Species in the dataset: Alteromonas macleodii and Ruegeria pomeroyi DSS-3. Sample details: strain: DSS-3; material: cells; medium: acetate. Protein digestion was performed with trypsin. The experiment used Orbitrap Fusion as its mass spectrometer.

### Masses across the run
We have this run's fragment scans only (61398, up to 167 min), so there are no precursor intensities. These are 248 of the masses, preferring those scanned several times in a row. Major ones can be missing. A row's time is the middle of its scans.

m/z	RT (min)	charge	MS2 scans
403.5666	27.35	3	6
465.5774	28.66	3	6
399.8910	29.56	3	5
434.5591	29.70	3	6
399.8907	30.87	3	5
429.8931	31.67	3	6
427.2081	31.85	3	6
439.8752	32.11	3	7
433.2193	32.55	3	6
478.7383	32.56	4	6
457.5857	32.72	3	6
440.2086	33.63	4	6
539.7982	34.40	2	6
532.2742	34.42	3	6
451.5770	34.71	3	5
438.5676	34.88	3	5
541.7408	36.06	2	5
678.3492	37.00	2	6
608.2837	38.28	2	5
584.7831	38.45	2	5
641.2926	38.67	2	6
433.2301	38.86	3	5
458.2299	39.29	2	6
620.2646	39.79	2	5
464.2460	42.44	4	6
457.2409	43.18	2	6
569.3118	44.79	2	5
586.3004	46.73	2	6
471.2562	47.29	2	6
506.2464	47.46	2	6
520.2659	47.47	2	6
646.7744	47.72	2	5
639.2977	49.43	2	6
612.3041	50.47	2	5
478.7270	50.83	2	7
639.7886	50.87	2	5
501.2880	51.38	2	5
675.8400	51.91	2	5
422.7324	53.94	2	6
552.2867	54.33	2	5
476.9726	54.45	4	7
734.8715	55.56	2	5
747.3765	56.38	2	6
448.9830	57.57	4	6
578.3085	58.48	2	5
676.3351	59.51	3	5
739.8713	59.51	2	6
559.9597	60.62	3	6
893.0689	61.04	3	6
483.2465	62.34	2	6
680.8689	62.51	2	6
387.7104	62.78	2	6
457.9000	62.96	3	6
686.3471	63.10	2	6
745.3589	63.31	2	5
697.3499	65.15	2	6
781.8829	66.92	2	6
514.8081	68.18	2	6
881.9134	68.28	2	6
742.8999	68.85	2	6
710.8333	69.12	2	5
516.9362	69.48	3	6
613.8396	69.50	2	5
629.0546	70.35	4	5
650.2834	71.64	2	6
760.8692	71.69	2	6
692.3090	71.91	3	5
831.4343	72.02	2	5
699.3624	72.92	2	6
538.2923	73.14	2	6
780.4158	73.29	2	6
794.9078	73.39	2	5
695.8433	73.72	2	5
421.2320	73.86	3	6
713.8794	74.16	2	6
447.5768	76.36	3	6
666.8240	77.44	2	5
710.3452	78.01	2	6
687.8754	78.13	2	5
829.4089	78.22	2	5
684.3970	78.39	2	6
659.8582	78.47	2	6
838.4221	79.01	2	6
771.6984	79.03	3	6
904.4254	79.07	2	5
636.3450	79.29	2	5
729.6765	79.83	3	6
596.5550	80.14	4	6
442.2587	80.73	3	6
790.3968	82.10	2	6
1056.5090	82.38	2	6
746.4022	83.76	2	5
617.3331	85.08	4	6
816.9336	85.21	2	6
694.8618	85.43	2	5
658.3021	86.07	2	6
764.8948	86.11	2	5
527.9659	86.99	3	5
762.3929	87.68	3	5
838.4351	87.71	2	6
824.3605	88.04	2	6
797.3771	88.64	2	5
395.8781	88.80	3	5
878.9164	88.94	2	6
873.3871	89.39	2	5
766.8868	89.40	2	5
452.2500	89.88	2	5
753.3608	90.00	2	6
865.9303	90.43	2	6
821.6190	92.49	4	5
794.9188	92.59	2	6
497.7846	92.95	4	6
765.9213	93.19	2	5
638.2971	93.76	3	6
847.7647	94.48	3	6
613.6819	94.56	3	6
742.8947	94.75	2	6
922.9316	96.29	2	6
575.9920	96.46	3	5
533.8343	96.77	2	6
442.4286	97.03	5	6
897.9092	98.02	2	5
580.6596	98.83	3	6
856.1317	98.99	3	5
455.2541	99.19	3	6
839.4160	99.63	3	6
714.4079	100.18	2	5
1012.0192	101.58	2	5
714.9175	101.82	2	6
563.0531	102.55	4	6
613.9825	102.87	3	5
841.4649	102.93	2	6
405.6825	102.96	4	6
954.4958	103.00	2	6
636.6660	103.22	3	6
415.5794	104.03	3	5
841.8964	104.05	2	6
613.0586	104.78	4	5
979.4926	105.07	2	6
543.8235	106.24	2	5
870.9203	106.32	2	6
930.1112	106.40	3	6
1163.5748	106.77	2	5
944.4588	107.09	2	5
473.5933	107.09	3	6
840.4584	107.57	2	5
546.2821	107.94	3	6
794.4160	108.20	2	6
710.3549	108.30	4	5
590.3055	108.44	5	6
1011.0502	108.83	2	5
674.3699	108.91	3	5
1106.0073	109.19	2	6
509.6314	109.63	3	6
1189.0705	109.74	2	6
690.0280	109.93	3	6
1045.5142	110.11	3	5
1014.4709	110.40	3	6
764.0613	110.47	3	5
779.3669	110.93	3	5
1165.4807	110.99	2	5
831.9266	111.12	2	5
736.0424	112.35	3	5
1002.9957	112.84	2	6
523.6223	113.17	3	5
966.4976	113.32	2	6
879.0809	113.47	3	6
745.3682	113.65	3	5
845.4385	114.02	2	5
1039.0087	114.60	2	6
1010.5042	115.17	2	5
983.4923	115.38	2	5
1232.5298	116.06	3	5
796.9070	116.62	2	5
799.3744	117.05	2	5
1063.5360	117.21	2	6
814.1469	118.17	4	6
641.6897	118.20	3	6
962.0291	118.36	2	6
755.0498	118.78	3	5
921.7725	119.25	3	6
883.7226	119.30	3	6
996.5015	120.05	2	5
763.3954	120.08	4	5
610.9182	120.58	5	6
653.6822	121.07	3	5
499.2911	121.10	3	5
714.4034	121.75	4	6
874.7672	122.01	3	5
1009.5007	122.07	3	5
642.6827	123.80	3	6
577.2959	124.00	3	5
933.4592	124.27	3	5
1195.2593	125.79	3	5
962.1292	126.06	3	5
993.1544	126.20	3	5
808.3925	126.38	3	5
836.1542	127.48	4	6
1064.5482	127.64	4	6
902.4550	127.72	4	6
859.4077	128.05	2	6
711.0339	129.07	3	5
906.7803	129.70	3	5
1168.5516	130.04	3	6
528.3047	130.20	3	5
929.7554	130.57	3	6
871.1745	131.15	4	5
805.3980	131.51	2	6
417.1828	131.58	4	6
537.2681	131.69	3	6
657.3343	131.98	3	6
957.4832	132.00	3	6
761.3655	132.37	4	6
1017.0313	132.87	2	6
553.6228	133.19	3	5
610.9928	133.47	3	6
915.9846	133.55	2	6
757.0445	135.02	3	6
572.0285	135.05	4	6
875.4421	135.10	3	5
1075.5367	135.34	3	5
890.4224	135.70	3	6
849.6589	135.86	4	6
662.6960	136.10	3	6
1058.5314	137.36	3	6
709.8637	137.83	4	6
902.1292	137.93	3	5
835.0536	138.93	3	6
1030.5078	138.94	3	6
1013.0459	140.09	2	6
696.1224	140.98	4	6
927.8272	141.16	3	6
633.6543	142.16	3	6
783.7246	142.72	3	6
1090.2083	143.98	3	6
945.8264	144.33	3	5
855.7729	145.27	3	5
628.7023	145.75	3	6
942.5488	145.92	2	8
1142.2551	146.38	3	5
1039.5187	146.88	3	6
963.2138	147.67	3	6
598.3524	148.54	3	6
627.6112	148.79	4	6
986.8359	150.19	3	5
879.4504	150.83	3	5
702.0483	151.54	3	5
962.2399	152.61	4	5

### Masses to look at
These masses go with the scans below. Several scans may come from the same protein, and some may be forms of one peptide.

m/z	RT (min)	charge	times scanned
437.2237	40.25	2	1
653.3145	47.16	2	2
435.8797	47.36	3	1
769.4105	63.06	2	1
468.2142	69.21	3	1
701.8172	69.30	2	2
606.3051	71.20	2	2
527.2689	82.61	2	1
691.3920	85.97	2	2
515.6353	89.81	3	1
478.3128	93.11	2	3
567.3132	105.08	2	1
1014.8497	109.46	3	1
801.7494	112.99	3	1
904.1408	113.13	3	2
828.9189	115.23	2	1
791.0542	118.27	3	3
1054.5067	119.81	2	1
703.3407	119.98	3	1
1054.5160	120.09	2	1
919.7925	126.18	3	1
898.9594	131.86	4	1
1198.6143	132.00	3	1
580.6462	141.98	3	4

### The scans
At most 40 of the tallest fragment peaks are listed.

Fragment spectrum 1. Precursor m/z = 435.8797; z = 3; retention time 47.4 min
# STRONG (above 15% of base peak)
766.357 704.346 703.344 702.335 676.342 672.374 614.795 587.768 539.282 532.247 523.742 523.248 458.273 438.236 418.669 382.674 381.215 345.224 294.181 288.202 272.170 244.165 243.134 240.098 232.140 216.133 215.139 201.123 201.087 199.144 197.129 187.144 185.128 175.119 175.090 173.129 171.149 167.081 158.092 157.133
Proposed peptide: LEQMQHTGSFK (99%)
Fragment annotation: a2 215.139 | b2 243.134 | y2 294.181 | y3 381.215 | y4 438.236 | y9-H2O^2 523.248 | y9-NH3^2 523.742 | y5 539.282 | y10-H2O^2 587.768 | y6 676.342

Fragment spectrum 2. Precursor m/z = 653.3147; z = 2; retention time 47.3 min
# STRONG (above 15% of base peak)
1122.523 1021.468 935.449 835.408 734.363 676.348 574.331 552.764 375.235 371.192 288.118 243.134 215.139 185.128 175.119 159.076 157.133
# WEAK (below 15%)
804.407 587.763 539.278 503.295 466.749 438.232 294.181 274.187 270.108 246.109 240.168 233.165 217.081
The same neutral mass as scan 1, at another charge and at about the same time. The peaks in common include scan 1's b2, y2, y4, y5 and y6.
Proposed peptide: LEQMQHTGSFK (99%)
Fragment annotation: a2 215.139 | b2 243.134 | y2 294.181 | b3 371.192 | y4 438.232 | y5 539.278 | y10-H2O^2 587.763 | y6 676.348 | y7 804.407 | y8 935.449

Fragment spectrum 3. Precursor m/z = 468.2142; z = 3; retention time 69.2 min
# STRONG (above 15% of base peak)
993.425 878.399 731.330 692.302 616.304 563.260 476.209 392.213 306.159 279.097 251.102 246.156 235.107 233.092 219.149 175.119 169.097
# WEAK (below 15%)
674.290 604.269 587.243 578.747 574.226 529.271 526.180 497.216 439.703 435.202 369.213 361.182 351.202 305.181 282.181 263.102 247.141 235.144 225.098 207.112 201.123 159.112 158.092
Proposed peptide: FVYDFDSHSSAK (99%)
Fragment annotation: y2-NH3 201.123 | a2 219.149 | b2 247.141 | y3 305.181 | y4 392.213 | y8^2 439.703 | y9^2 497.216 | y5 529.271 | y10^2 578.747 | y6 616.304 | y7 731.330 | y8 878.399 | y9 993.425

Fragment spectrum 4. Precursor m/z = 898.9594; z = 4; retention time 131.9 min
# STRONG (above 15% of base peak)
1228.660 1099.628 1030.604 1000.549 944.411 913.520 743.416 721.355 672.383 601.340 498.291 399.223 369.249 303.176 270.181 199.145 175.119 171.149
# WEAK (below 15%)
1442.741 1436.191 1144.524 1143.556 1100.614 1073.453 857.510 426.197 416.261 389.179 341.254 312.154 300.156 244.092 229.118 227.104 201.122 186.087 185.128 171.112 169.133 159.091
Proposed peptide: VVAVEPETSC[Carbamidomethyl]ALNAALTNGGPVDVEVSGIAANALGAR (90%)
Fragment annotation: internal VA 171.112 | a2 171.149 | y1 175.119 | internal AL 185.128 | internal NA 186.087 | b2 199.145 | internal VE-CO 201.122 | internal EP 227.104 | internal VE 229.118 | b3 270.181 | internal AVE 300.156 | y3 303.176 | internal PVD 312.154 | a4 341.254 | b4 369.249 | internal VAVE 399.223 | y4 416.261 | b5 498.291 | y6 601.340 | y7 672.383 | y8 743.416 | y10 913.520 | y11 1000.549 | y12 1099.628 | y13 1228.660 | y15 1442.741

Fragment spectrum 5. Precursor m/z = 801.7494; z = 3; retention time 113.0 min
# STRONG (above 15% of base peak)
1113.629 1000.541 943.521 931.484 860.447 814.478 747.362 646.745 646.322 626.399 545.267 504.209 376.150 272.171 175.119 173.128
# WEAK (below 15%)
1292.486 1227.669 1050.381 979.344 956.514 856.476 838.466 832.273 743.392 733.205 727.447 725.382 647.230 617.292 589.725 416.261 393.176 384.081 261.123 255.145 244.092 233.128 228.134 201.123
Proposed peptide: TVSLGGEVIPYDQLALTTGSEPR (90%)
Fragment annotation: a2 173.128 | y1 175.119 | b2 201.123 | internal LGG 228.134 | internal GGE 244.092 | y2-NH3 255.145 | y2 272.171 | internal PYD 376.150 | internal PYDQ 504.209 | y5 545.267 | internal PYDQL 617.292 | b8-H2O 725.382 | b8 743.392 | y7 747.362 | b9-H2O 838.466 | b9 856.476 | y8 860.447 | y9 931.484

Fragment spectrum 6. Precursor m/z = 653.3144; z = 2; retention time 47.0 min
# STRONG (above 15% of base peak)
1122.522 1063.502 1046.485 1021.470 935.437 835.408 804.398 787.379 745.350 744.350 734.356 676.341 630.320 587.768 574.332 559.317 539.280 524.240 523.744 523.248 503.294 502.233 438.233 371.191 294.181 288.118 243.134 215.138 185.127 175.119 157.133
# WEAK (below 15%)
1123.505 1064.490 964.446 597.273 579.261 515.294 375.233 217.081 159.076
The same precursor as scan 2 and at about the same time. The peaks in common include scan 2's b2, b3, y2, y4, y5, y6, y7 and y8.
Proposed peptide: LEQMQHTGSFK (99%)
Fragment annotation: internal TG 159.076 | a2 215.138 | b2 243.134 | y2 294.181 | b3 371.191 | y4 438.233 | b4 502.233 | y9-H2O^2 523.248 | y9-NH3^2 523.744 | y5 539.280 | y10-H2O^2 587.768 | y6 676.341 | y7-NH3 787.379 | y7 804.398 | y8 935.437 | y9 1063.502

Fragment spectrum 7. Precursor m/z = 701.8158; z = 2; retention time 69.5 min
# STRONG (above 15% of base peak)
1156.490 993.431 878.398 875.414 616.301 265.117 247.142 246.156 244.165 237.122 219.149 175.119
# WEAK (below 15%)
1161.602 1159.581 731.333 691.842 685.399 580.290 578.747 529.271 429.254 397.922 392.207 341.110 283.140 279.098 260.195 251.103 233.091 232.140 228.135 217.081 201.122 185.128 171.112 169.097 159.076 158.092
Same neutral mass as scan 3, in a different charge state and at about the same time. The peaks in common include that scan's b2, y4, y5, y6, y7, y8, y9 and y10^2.
Proposed peptide: FVYDFDSHSSAK (99%)
Fragment annotation: internal SA 159.076 | y2-NH3 201.122 | a2 219.149 | b2 247.142 | internal YD-CO 251.103 | internal YD 279.098 | y4 392.207 | y5 529.271 | y10^2 578.747 | y6 616.301 | y7 731.333 | y8 878.398 | y9 993.431 | y10 1156.490

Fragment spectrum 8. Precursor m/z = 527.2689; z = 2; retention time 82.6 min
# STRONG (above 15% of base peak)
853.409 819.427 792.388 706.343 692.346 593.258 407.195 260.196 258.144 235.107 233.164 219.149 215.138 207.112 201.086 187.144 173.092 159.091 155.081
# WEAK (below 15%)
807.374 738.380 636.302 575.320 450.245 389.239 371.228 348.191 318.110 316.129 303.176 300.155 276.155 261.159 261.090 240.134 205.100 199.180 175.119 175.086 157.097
Proposed peptide: AYLLGEMEK (99%)
Fragment annotation: a2 207.112 | b2 235.107 | y2-H2O 258.144 | internal EM 261.090 | y2 276.155 | internal LGE 300.155 | internal GEM 318.110 | b3 348.191 | y3 407.195 | y5 593.258 | y6 706.343 | y7 819.427
Another precursor seems to contribute: AEDYWELK, charge 2, m/z 527.25; its peaks: b2 201.086 | y2 260.196 | y3 389.239 | y4 575.320 | y5 738.380 | y6 853.409

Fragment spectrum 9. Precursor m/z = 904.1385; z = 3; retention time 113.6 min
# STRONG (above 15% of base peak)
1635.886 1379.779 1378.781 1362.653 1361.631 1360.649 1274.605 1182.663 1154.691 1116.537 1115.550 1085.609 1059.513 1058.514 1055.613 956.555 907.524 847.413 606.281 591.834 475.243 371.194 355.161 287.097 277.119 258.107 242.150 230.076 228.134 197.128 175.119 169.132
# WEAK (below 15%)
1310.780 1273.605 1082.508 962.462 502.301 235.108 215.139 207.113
Proposed peptide: DGFEGEITLIGAEPVPPYQRPPLSK (60%); something unlisted (40%)
Fragment annotation: internal IGA 242.150 | internal GAE 258.107 | internal GAEP 355.161 | internal IGAE 371.194 | y10^2 591.834 | y9 1085.609 | y10 1182.663 | y12 1378.781 | y12 13C 1379.779 | y15 1635.886
Another precursor seems to contribute: DNGLQEISFETISGTGPNGAIMHYR, charge 3, m/z 903.09; its peaks: y1 175.119 | b2 230.076 | b3 287.097 | y3 475.243 | y4 606.281 | y9 1058.514 | y12 1273.605 | y13 1360.649

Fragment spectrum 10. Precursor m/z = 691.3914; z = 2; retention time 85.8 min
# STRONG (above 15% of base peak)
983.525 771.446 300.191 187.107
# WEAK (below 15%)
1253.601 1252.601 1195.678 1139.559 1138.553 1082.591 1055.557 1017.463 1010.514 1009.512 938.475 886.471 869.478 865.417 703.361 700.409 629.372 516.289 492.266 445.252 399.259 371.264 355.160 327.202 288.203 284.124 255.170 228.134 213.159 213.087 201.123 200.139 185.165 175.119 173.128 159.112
Proposed peptide: SVLVPDAAIAAAQR (99%)
Fragment annotation: a2 159.112 | y1 175.119 | internal VL-CO 185.165 | b2 187.107 | internal PD 213.087 | internal VL 213.159 | internal PDA 284.124 | b3 300.191 | internal AAIA 327.202 | internal PDAA 355.160 | a4 371.264 | b4 399.259 | y4 445.252 | y10^2 492.266 | y5 516.289 | y6 629.372 | y7 700.409 | y8 771.446 | y9 886.471 | y10 983.525 | y11 1082.591 | y12 1195.678

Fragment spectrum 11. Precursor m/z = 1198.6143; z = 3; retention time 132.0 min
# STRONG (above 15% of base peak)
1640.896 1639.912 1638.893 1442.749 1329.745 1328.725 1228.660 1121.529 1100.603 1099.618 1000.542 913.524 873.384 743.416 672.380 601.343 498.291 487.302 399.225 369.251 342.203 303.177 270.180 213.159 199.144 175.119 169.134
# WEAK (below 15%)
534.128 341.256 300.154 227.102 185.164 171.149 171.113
Proposed peptide: VVAVEPETSC[Carbamidomethyl]ALNAALTNGGPVDVEVSGIAANALGAR picked at isotope +1 (75%); VVAVEPETSC[Carbamidomethyl]ALNAALTN[Deamidated]GGPVDVEVSGIAANALGAR (10%); something unlisted (15%)
The 1 Da shift has two readings: isotope or deamidation.
Fragment annotation, assuming the first: internal VA 171.113 | a2 171.149 | y1 175.119 | b2 199.144 | internal EP 227.102 | b3 270.180 | internal AVE 300.154 | y3 303.177 | a4 341.256 | b4 369.251 | internal VAVE 399.225 | y5 487.302 | b5 498.291 | y6 601.343 | y7 672.380 | y8 743.416 | y10 913.524 | y11 1000.542 | y12 1099.618 | y13 1228.660 | y15 1442.749 | y17 1638.893

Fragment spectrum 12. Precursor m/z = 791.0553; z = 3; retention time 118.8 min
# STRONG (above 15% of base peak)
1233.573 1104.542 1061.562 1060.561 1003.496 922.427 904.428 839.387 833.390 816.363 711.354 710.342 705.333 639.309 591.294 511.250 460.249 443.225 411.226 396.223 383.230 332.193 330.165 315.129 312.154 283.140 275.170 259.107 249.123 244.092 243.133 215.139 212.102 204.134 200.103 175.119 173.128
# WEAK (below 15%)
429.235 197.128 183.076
Proposed peptide: LESVPNAIDQAETVAQNMQGAGK (99%)
Fragment annotation: internal VP 197.128 | internal QA 200.103 | y2 204.134 | internal PN 212.102 | a2 215.139 | b2 243.133 | internal DQ 244.092 | y3 275.170 | internal PNA 283.140 | b3-H2O 312.154 | internal DQA 315.129 | b3 330.165 | y4 332.193 | internal PNAI 396.223 | b4-H2O 411.226 | b4 429.235 | y5-NH3 443.225 | y5 460.249 | internal PNAID 511.250 | y6 591.294 | internal PNAIDQ 639.309 | y7 705.333 | y21^3 710.342 | y8-NH3 816.363 | y8 833.390 | y9 904.428 | y10 1003.496 | y11 1104.542

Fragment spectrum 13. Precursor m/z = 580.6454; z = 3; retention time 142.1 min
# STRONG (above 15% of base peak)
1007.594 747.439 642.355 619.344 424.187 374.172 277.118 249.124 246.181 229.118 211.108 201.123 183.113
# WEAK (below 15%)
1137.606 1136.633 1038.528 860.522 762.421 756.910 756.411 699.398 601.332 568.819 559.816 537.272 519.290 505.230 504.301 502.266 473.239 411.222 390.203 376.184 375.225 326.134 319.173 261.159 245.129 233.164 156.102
Proposed peptide: EVDIFEFLKPFEVK (99%)
Fragment annotation: a2 201.123 | b2-H2O 211.108 | b2 229.118 | internal IF-CO 233.164 | internal PF 245.129 | y2 246.181 | internal FE-CO 249.124 | internal IF 261.159 | internal FE 277.118 | b3-H2O 326.134 | internal PFE 374.172 | y3 375.225 | internal DIF 376.184 | internal IFE 390.203 | internal FEF 424.187 | internal PFEV 473.239 | internal KPFE 502.266 | y8^2 504.301 | internal DIFE 505.230 | internal IFEF 537.272 | y9-H2O^2 559.816 | y9^2 568.819 | y5-H2O 601.332 | y5 619.344 | y10^2 642.355 | y6 747.439 | y12^2 756.411 | y12^2 13C 756.910 | y7 860.522 | y8 1007.594 | y9 1136.633

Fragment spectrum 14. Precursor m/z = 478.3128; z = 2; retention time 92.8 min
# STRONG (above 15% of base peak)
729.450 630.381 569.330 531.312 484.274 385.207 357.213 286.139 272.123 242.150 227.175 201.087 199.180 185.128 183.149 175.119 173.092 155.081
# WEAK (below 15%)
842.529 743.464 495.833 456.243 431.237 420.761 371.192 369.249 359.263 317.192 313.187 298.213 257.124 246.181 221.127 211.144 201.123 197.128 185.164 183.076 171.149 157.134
Proposed peptide: IIVVGDLVK (99%)
Fragment annotation: a2 199.180 | b2 227.175 | y2 246.181 | internal VGD 272.123 | internal GDL 286.139 | y3 359.263 | internal IVVG 369.249 | internal VVGD 371.192 | internal VGDL 385.207 | y5 531.312 | y6 630.381 | y7 729.450 | y8 842.529

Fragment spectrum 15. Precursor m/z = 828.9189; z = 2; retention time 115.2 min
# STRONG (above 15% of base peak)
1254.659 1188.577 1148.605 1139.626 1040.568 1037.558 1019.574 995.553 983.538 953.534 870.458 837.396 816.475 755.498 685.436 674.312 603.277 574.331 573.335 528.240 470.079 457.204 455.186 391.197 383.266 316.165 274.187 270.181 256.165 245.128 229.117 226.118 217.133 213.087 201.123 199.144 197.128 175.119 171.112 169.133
Proposed peptide: VAVLVC[Carbamidomethyl]GGNIAPDPFAG (90%)
Fragment annotation: b2 171.112 | b3 270.181 | internal PFA 316.165 | b4 383.266 | y4 391.197 | internal PDPF 457.204 | y6 603.277 | y7 674.312 | b9 870.458 | b10 983.538
Another precursor seems to contribute: AALFDVSHMGQVILR, charge 2, m/z 828.95; its peaks: y1 175.119 | b3 256.165 | y6 685.436 | y7 816.475 | y8 953.534 | y9 1040.568 | y11 1254.659

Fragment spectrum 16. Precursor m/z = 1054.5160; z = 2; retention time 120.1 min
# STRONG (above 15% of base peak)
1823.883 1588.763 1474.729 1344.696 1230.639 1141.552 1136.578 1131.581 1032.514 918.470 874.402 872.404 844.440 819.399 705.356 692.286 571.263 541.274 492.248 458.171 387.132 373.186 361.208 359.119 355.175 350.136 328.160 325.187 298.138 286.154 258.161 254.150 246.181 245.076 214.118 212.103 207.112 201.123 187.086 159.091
Proposed peptide: VWSFDENVVNVNNVMDVK (90%)
Fragment annotation: Imm-W 159.091 | internal NV 214.118 | internal DE 245.076 | y2 246.181 | a2 258.161 | b2 286.154 | internal NVN 328.160 | internal SFD 350.136 | b3-H2O 355.175 | internal DEN 359.119 | y3 361.208 | b3 373.186 | y4 492.248 | y6 705.356 | y7 819.399 | y8 918.470 | y9 1032.514 | y10 1131.581 | y11 1230.639 | y12 1344.696 | y14 1588.763

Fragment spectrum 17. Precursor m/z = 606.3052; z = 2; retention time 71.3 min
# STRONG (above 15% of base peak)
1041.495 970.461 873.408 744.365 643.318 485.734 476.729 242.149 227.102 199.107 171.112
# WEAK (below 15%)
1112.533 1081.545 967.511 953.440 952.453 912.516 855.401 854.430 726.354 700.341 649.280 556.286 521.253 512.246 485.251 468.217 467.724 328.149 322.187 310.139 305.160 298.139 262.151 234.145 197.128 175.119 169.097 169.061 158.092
Proposed peptide: VAAPETSAYFR (99%)
Fragment annotation: y1-NH3 158.092 | internal AP 169.097 | b2 171.112 | y1 175.119 | internal PE-CO 199.107 | internal PE 227.102 | b3 242.149 | internal APE 298.139 | y2-NH3 305.160 | internal PET-H2O 310.139 | y2 322.187 | internal PET 328.149 | y8-H2O^2 476.729 | y3 485.251 | y8^2 485.734 | y9-H2O^2 512.246 | y9^2 521.253 | y4 556.286 | y5 643.318 | internal PETSAY 649.280 | y6-H2O 726.354 | y6 744.365 | y7-H2O 855.401 | y7 873.408 | y8-H2O 952.453 | y8-NH3 953.440 | y8 970.461 | y9 1041.495 | y10 1112.533

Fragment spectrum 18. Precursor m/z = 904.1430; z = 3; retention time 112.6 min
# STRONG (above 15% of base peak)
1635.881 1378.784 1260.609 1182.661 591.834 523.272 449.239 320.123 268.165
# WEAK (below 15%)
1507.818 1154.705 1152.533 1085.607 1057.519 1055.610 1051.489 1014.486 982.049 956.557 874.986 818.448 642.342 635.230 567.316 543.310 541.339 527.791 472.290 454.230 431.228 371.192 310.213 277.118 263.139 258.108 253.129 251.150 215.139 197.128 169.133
Proposed peptide: DGFEGEITLIGAEPVPPYQRPPLSK (90%)
Fragment annotation: internal PV-CO 169.133 | internal PV 197.128 | internal IT 215.139 | internal GAE 258.108 | internal FE 277.118 | b3 320.123 | internal IGAE 371.192 | y5 541.339 | y9^2 543.310 | y10^2 591.834 | b6 635.230 | y15^2 818.448 | y16^2 874.986 | y18^2 982.049 | b10-H2O 1057.519 | y9 1085.607 | y10 1182.661 | y12 1378.784 | y13 1507.818 | y15 1635.881

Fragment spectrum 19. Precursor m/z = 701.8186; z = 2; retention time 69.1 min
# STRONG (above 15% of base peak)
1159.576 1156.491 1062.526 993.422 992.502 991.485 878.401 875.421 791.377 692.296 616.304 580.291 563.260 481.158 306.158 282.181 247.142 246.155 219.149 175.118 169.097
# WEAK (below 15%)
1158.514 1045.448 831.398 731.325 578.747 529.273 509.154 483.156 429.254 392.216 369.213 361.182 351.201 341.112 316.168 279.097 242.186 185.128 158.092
Same neutral mass as scan 3, at another charge and at about the same time. Shared peaks include that scan's b2, y4, y5, y6, y7, y8, y9 and y10^2.
Proposed peptide: FVYDFDSHSSAK (99%)
Fragment annotation: a2 219.149 | b2 247.142 | y4 392.216 | y5 529.273 | y10^2 578.747 | y6 616.304 | y7 731.325 | y8 878.401 | y9 993.422 | y10 1156.491
Another precursor seems to contribute: LKPALSVEGAEMR, charge 2, m/z 700.88; its peaks: y1 175.118 | b2 242.186 | y2 306.158 | y5 563.260 | y9 991.485 | y10 1062.526 | y11 1159.576

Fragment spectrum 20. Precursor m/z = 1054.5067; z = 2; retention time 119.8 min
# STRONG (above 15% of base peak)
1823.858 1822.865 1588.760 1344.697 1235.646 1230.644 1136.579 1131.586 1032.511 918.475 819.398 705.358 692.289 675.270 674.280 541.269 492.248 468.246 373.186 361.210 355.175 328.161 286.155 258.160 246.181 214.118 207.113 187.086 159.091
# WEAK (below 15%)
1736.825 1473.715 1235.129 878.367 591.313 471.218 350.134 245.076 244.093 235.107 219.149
The same precursor as scan 16 and at about the same time. Recurring here: that scan's y6, y7, y8, y9, y10, y11, y12 and y14.
Proposed peptide: VWSFDENVVNVNNVMDVK (99%)
Fragment annotation: Imm-W 159.091 | internal SF-CO 207.113 | internal NV 214.118 | internal SF 235.107 | internal EN 244.093 | internal DE 245.076 | y2 246.181 | a2 258.160 | b2 286.155 | internal NVN 328.161 | internal SFD 350.134 | b3-H2O 355.175 | y3 361.210 | b3 373.186 | y4 492.248 | y5 591.313 | y6 705.358 | y7 819.398 | b7 878.367 | y8 918.475 | y9 1032.511 | y10 1131.586 | y11 1230.644 | y12 1344.697 | y14 1588.760 | y16 1822.865 | y16 13C 1823.858

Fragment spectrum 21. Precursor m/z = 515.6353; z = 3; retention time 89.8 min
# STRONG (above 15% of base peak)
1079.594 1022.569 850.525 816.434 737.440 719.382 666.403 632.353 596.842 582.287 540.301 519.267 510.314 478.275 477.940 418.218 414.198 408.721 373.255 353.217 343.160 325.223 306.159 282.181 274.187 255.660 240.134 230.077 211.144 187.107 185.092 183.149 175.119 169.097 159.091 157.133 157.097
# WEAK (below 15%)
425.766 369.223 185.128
Proposed peptide: LPAAIGGDLAGVHVVR (99%)
Fragment annotation: internal GV 157.097 | internal AI-CO 157.133 | internal PA 169.097 | y1 175.119 | a2 183.149 | internal AI 185.128 | b2 211.144 | internal GGD 230.077 | internal PAA 240.134 | y4^2 255.660 | y2 274.187 | b3 282.181 | a4 325.223 | internal IGGD 343.160 | b4 353.217 | y7^2 369.223 | y3 373.255 | y8^2 425.766 | y15^3 477.940 | y15^3 13C 478.275 | y4 510.314 | y11^2 540.301 | y12^2 596.842 | y6 666.403 | y7 737.440 | y8 850.525 | y10 1022.569 | y11 1079.594
Another precursor seems to contribute: DVPSLTGWR, charge 2, m/z 515.77; its peaks: y3 418.218 | y4 519.267 | y5 632.353 | y6 719.382 | y7 816.434

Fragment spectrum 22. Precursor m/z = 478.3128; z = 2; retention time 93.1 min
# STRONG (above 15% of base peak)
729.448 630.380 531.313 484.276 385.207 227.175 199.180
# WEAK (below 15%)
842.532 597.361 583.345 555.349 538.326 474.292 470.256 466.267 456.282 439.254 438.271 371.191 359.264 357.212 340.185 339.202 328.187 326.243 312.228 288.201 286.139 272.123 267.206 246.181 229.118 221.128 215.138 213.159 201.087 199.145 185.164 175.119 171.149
The same precursor as scan 14 and at about the same time. Shared peaks include scan 14's b2, y2, y3, y5, y6, y7 and y8.
Proposed peptide: IIVVGDLVK (99%)
Fragment annotation: internal VV-CO 171.149 | internal IV-CO 185.164 | internal VV 199.145 | a2 199.180 | internal IV 213.159 | b2 227.175 | internal DL 229.118 | y2 246.181 | internal VGD 272.123 | internal GDL 286.139 | internal IVV 312.228 | b3 326.243 | internal DLV 328.187 | y3 359.264 | internal VVGD 371.191 | internal VGDL 385.207 | y4-H2O 456.282 | y4 474.292 | y5 531.313 | b6 597.361 | y6 630.380 | y7 729.448 | y8 842.532

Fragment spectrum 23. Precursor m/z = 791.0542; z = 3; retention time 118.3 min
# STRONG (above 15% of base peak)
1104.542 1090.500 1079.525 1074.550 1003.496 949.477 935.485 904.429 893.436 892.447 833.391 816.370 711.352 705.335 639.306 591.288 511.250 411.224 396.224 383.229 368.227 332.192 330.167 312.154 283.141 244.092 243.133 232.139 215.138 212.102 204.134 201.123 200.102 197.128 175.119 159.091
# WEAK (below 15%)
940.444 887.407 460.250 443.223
Same precursor as scan 12 and at about the same time. Shared peaks include that scan's y4, y5, y6, y7, y8, y9, y10 and y11.
Proposed peptide: LESVPNAIDQAETVAQNMQGAGK (99%)
Fragment annotation: internal VP 197.128 | internal QA 200.102 | internal TV 201.123 | y2 204.134 | internal PN 212.102 | a2 215.138 | b2 243.133 | internal DQ 244.092 | internal PNA 283.141 | b3-H2O 312.154 | b3 330.167 | y4 332.192 | internal PNAI 396.224 | b4-H2O 411.224 | y5-NH3 443.223 | y5 460.250 | internal PNAID 511.250 | y6 591.288 | internal PNAIDQ 639.306 | y7 705.335 | y8-NH3 816.370 | y8 833.391 | y9-NH3 887.407 | y9 904.429 | y10 1003.496 | y11 1104.542

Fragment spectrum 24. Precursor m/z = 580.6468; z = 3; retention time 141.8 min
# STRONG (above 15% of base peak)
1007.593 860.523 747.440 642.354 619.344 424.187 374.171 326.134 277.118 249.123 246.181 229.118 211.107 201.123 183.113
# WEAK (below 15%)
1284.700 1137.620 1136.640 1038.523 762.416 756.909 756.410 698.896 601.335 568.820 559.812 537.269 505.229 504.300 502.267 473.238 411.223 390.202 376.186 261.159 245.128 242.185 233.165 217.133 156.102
Same precursor as scan 13 and at about the same time. Shared peaks include scan 13's y6, y7, y8, y8^2, y9, y9^2, y10^2 and y12^2.
Proposed peptide: EVDIFEFLKPFEVK (99%)
Fragment annotation: a2 201.123 | b2-H2O 211.107 | internal PF-CO 217.133 | b2 229.118 | internal IF-CO 233.165 | internal LK 242.185 | internal PF 245.128 | y2 246.181 | internal FE-CO 249.123 | internal IF 261.159 | internal FE 277.118 | b3-H2O 326.134 | internal PFE 374.171 | internal DIF 376.186 | internal IFE 390.202 | internal FEF 424.187 | internal PFEV 473.238 | internal KPFE 502.267 | y8^2 504.300 | internal DIFE 505.229 | internal IFEF 537.269 | y9-H2O^2 559.812 | y9^2 568.820 | y5-H2O 601.335 | y5 619.344 | y10^2 642.354 | y11^2 698.896 | y6 747.440 | y12^2 756.410 | y12^2 13C 756.909 | y7 860.523 | y8 1007.593 | y9 1136.640

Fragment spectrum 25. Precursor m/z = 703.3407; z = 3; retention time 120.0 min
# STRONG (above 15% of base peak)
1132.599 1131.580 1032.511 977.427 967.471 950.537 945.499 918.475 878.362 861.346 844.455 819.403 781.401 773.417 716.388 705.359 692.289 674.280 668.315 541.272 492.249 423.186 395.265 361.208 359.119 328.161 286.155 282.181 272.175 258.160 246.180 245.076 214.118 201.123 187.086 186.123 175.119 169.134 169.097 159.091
The same neutral mass as scan 20, at another charge and at about the same time. Recurring here: that scan's y2, y3, y4, y6, y7, y8, y9 and y10.
Proposed peptide: VWSFDENVVNVNNVMDVK (99%)
Fragment annotation: Imm-W 159.091 | internal NV-CO 186.123 | internal NV 214.118 | internal DE 245.076 | y2 246.180 | a2 258.160 | b2 286.155 | internal NVN 328.161 | internal DEN 359.119 | y3 361.208 | y4 492.249 | y6 705.359 | y7 819.403 | b7-NH3 861.346 | b7 878.362 | y8 918.475 | b8 977.427 | y9 1032.511 | y10 1131.580

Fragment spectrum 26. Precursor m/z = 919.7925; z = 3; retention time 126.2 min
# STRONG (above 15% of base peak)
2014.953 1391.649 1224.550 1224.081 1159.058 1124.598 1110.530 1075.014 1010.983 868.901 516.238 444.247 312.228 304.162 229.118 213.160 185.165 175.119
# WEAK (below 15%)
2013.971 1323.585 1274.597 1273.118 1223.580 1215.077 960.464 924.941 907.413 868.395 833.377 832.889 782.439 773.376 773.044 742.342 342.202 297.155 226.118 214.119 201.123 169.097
Proposed peptide: VLVEPAGATALAALMC[Carbamidomethyl]GAYRPEPDER (99%)
Fragment annotation: internal PA 169.097 | y1 175.119 | a2 185.165 | internal VE-CO 201.123 | b2 213.160 | internal PAG 226.118 | internal VE 229.118 | internal PAGA 297.155 | y2 304.162 | b3 312.228 | internal LVE 342.202 | y4 516.238 | y6 742.342 | y15^2 868.395 | y15^2 13C 868.901 | y16^2 924.941 | y17^2 960.464 | y18^2 1010.983 | y20^2 1075.014 | y21^2 1110.530 | y22^2 1159.058 | y23-NH3^2 1215.077 | y23^2 1223.580 | y23^2 13C 1224.081 | y24^2 1273.118

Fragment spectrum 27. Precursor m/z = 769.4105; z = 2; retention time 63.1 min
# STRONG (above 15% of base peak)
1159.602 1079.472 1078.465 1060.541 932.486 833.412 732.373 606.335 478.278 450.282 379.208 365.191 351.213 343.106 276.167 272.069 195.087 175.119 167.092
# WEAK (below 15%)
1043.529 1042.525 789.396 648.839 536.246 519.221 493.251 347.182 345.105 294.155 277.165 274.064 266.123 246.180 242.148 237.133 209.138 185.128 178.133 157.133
Proposed peptide: IAGHVQVTPVMETR (99%)
Fragment annotation: a2 157.133 | internal GH-CO 167.092 | y1 175.119 | b2 185.128 | internal GH 195.087 | internal HV-CO 209.138 | internal HV 237.133 | b3 242.148 | internal AGH 266.123 | y2 276.167 | internal GHV 294.155 | a4 351.213 | internal HVQ 365.191 | b4 379.208 | a5 450.282 | b5 478.278 | y4-NH3 519.221 | y4 536.246 | b6 606.335 | y11^2 648.839 | y6 732.373 | y7 833.412 | y8 932.486 | y9-H2O 1042.525 | y9-NH3 1043.529 | y9 1060.541 | y10 1159.602

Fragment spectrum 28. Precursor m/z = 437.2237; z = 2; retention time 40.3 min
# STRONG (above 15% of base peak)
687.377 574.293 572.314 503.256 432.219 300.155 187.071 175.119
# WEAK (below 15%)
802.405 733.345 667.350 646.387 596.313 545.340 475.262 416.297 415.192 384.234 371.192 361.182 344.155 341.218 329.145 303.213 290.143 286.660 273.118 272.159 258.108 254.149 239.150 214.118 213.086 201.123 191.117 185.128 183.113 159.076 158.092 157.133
Proposed peptide: ADIAAAADR (99%)
Fragment annotation: internal IA-CO 157.133 | y1-NH3 158.092 | a2 159.076 | y1 175.119 | internal IA 185.128 | b2 187.071 | internal AAA 214.118 | internal AAD 258.108 | a3 272.159 | y2-NH3 273.118 | y2 290.143 | b3 300.155 | internal AAAD 329.145 | y3-NH3 344.155 | y3 361.182 | b4 371.192 | y4-NH3 415.192 | y4 432.219 | y5 503.256 | y6 574.293 | y7 687.377 | y8 802.405

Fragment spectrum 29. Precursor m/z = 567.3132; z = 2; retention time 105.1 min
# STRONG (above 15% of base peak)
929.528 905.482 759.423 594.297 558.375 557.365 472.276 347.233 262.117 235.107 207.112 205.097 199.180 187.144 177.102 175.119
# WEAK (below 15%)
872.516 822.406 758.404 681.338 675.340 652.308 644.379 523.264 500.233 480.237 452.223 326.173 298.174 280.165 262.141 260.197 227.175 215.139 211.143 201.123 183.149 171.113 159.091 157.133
Proposed peptide: GFGLSDPLSLK (99%)
Fragment annotation: internal GL 171.113 | a2 177.102 | internal PL-CO 183.149 | internal LS 201.123 | b2 205.097 | internal PL 211.143 | y2 260.197 | b3 262.117 | internal PLS-H2O 280.165 | internal PLS 298.174 | internal DPL 326.173 | y5 557.365 | y7 759.423 | y8 872.516 | y9 929.528

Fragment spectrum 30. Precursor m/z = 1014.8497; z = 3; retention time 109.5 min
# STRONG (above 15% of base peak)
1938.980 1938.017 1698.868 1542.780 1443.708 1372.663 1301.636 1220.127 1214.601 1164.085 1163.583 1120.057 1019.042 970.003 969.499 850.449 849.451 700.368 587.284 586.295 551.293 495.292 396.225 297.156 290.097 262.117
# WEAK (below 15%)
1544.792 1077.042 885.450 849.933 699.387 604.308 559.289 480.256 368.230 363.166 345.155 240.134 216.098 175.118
Proposed peptide: GAFNTLLSSDVPAAGVVAASGGNHGAAVAYAAR (99%)
Fragment annotation: y1 175.118 | internal NT 216.098 | internal PAA 240.134 | internal FN 262.117 | internal SSD 290.097 | internal PAAG 297.156 | internal FNT-H2O 345.155 | internal FNT 363.166 | internal PAAGV 396.225 | y4 480.256 | internal PAAGVV 495.292 | y5 551.293 | b6-H2O 586.295 | b6-NH3 587.284 | b6 604.308 | b7-H2O 699.387 | b7-NH3 700.368 | y9 849.451 | y19^2 849.933 | y9 13C 850.449 | y20^2 885.450 | y22^2 969.499 | y22^2 13C 970.003 | y23^2 1019.042 | y25^2 1120.057 | y26^2 1163.583 | y26^2 13C 1164.085 | y13 1214.601 | y27^2 1220.127 | y14 1301.636 | y15 1372.663 | y16 1443.708 | y17 1542.780 | y19 1698.868 | y22 1938.017

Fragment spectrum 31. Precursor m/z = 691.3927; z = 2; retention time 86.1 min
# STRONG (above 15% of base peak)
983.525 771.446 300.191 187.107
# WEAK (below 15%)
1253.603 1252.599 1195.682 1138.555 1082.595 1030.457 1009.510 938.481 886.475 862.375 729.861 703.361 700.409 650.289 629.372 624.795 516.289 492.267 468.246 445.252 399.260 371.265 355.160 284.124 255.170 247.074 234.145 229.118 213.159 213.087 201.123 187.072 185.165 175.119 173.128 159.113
The same precursor as scan 10 and at about the same time. The peaks in common include scan 10's y6, y7, y8, y9, y10, y10^2, y11 and y12.
Proposed peptide: SVLVPDAAIAAAQR (99%)
Fragment annotation: a2 159.113 | y1 175.119 | internal VL-CO 185.165 | internal DA 187.072 | b2 187.107 | internal PD 213.087 | internal VL 213.159 | internal PDA 284.124 | b3 300.191 | internal PDAA 355.160 | a4 371.265 | b4 399.260 | y4 445.252 | internal PDAAI 468.246 | y10^2 492.267 | y5 516.289 | y6 629.372 | y7 700.409 | y8 771.446 | y9 886.475 | y10 983.525 | y11 1082.595 | y12 1195.682

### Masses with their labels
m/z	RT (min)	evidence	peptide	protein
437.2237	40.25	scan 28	ADIAAAADR	Pyridoxal-phosphate dependent enzyme family protein (Q5LN71)
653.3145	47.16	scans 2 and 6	LEQMQHTGSFK	Pyridoxal-phosphate dependent enzyme family protein (Q5LN71)
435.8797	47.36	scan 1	LEQMQHTGSFK	Pyridoxal-phosphate dependent enzyme family protein (Q5LN71)
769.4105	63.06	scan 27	IAGHVQVTPVMETR	Pyridoxal-phosphate dependent enzyme family protein (Q5LN71)
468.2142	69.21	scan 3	FVYDFDSHSSAK	Uncharacterized protein (Q5LU38)
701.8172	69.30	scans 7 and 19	FVYDFDSHSSAK	Uncharacterized protein (Q5LU38)
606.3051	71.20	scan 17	VAAPETSAYFR	Pyridine nucleotide-disulfide oxidoreductase family protein (Q5LM27)
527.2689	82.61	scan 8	AYLLGEMEK	Pyridine nucleotide-disulfide oxidoreductase family protein (Q5LM27)
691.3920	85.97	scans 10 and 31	SVLVPDAAIAAAQR	Pyridoxal-phosphate dependent enzyme family protein (Q5LN71)
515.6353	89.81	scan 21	LPAAIGGDLAGVHVVR	Pyridine nucleotide-disulfide oxidoreductase family protein (Q5LM27)
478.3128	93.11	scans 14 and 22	IIVVGDLVK	Uncharacterized protein (Q5LU38)
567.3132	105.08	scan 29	GFGLSDPLSLK	Pyridoxal-phosphate dependent enzyme family protein (Q5LN71)
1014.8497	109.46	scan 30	GAFNTLLSSDVPAAGVVAASGGNHGAAVAYAAR	Pyridoxal-phosphate dependent enzyme family protein (Q5LN71)
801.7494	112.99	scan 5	TVSLGGEVIPYDQLALTTGSEPR	Pyridine nucleotide-disulfide oxidoreductase family protein (Q5LM27)
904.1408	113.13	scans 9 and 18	DGFEGEITLIGAEPVPPYQRPPLSK	Pyridine nucleotide-disulfide oxidoreductase family protein (Q5LM27)
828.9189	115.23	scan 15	VAVLVC[Carbamidomethyl]GGNIAPDPFAG	Pyridoxal-phosphate dependent enzyme family protein (Q5LN71)
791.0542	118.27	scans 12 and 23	LESVPNAIDQAETVAQNMQGAGK	Pyridine nucleotide-disulfide oxidoreductase family protein (Q5LM27)
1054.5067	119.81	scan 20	VWSFDENVVNVNNVMDVK	Uncharacterized protein (Q5LU38)
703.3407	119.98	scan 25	VWSFDENVVNVNNVMDVK	Uncharacterized protein (Q5LU38)
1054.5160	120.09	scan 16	VWSFDENVVNVNNVMDVK	Uncharacterized protein (Q5LU38)
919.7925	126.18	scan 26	VLVEPAGATALAALMC[Carbamidomethyl]GAYRPEPDER	Pyridoxal-phosphate dependent enzyme family protein (Q5LN71)
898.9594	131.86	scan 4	VVAVEPETSC[Carbamidomethyl]ALNAALTNGGPVDVEVSGIAANALGAR	Pyridoxal-phosphate dependent enzyme family protein (Q5LN71)
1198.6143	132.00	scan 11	VVAVEPETSC[Carbamidomethyl]ALNAALTNGGPVDVEVSGIAANALGAR picked at isotope +1 (uncertain)	Pyridoxal-phosphate dependent enzyme family protein (Q5LN71)
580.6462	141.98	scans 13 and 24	EVDIFEFLKPFEVK	Uncharacterized protein (Q5LU38)

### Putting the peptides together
- Scans 1, 2, 4, 6, 10, 11, 15, 26, 27, 28, 29, 30 and 31: 9 peptides of Pyridoxal-phosphate dependent enzyme family protein (SPO3341, Q5LN71). These scans cover residues 5-49, 52-84, 191-227, 243-256 and 264-306 of its 306 residues.
- Scans 3, 7, 13, 14, 16, 19, 20, 22, 24 and 25: 4 peptides of Uncharacterized protein (SPO1220, Q5LU38). These scans cover residues 34-45 and 64-104 of its 118 residues.
- Scans 5, 8, 12, 17, 18, 21 and 23: 6 peptides of Pyridine nucleotide-disulfide oxidoreductase family protein (SPO3737, Q5LM27). These scans cover residues 23-56, 89-111, 113-128, 182-192 and 289-311 of its 403 residues. Scan 9 may belong here too.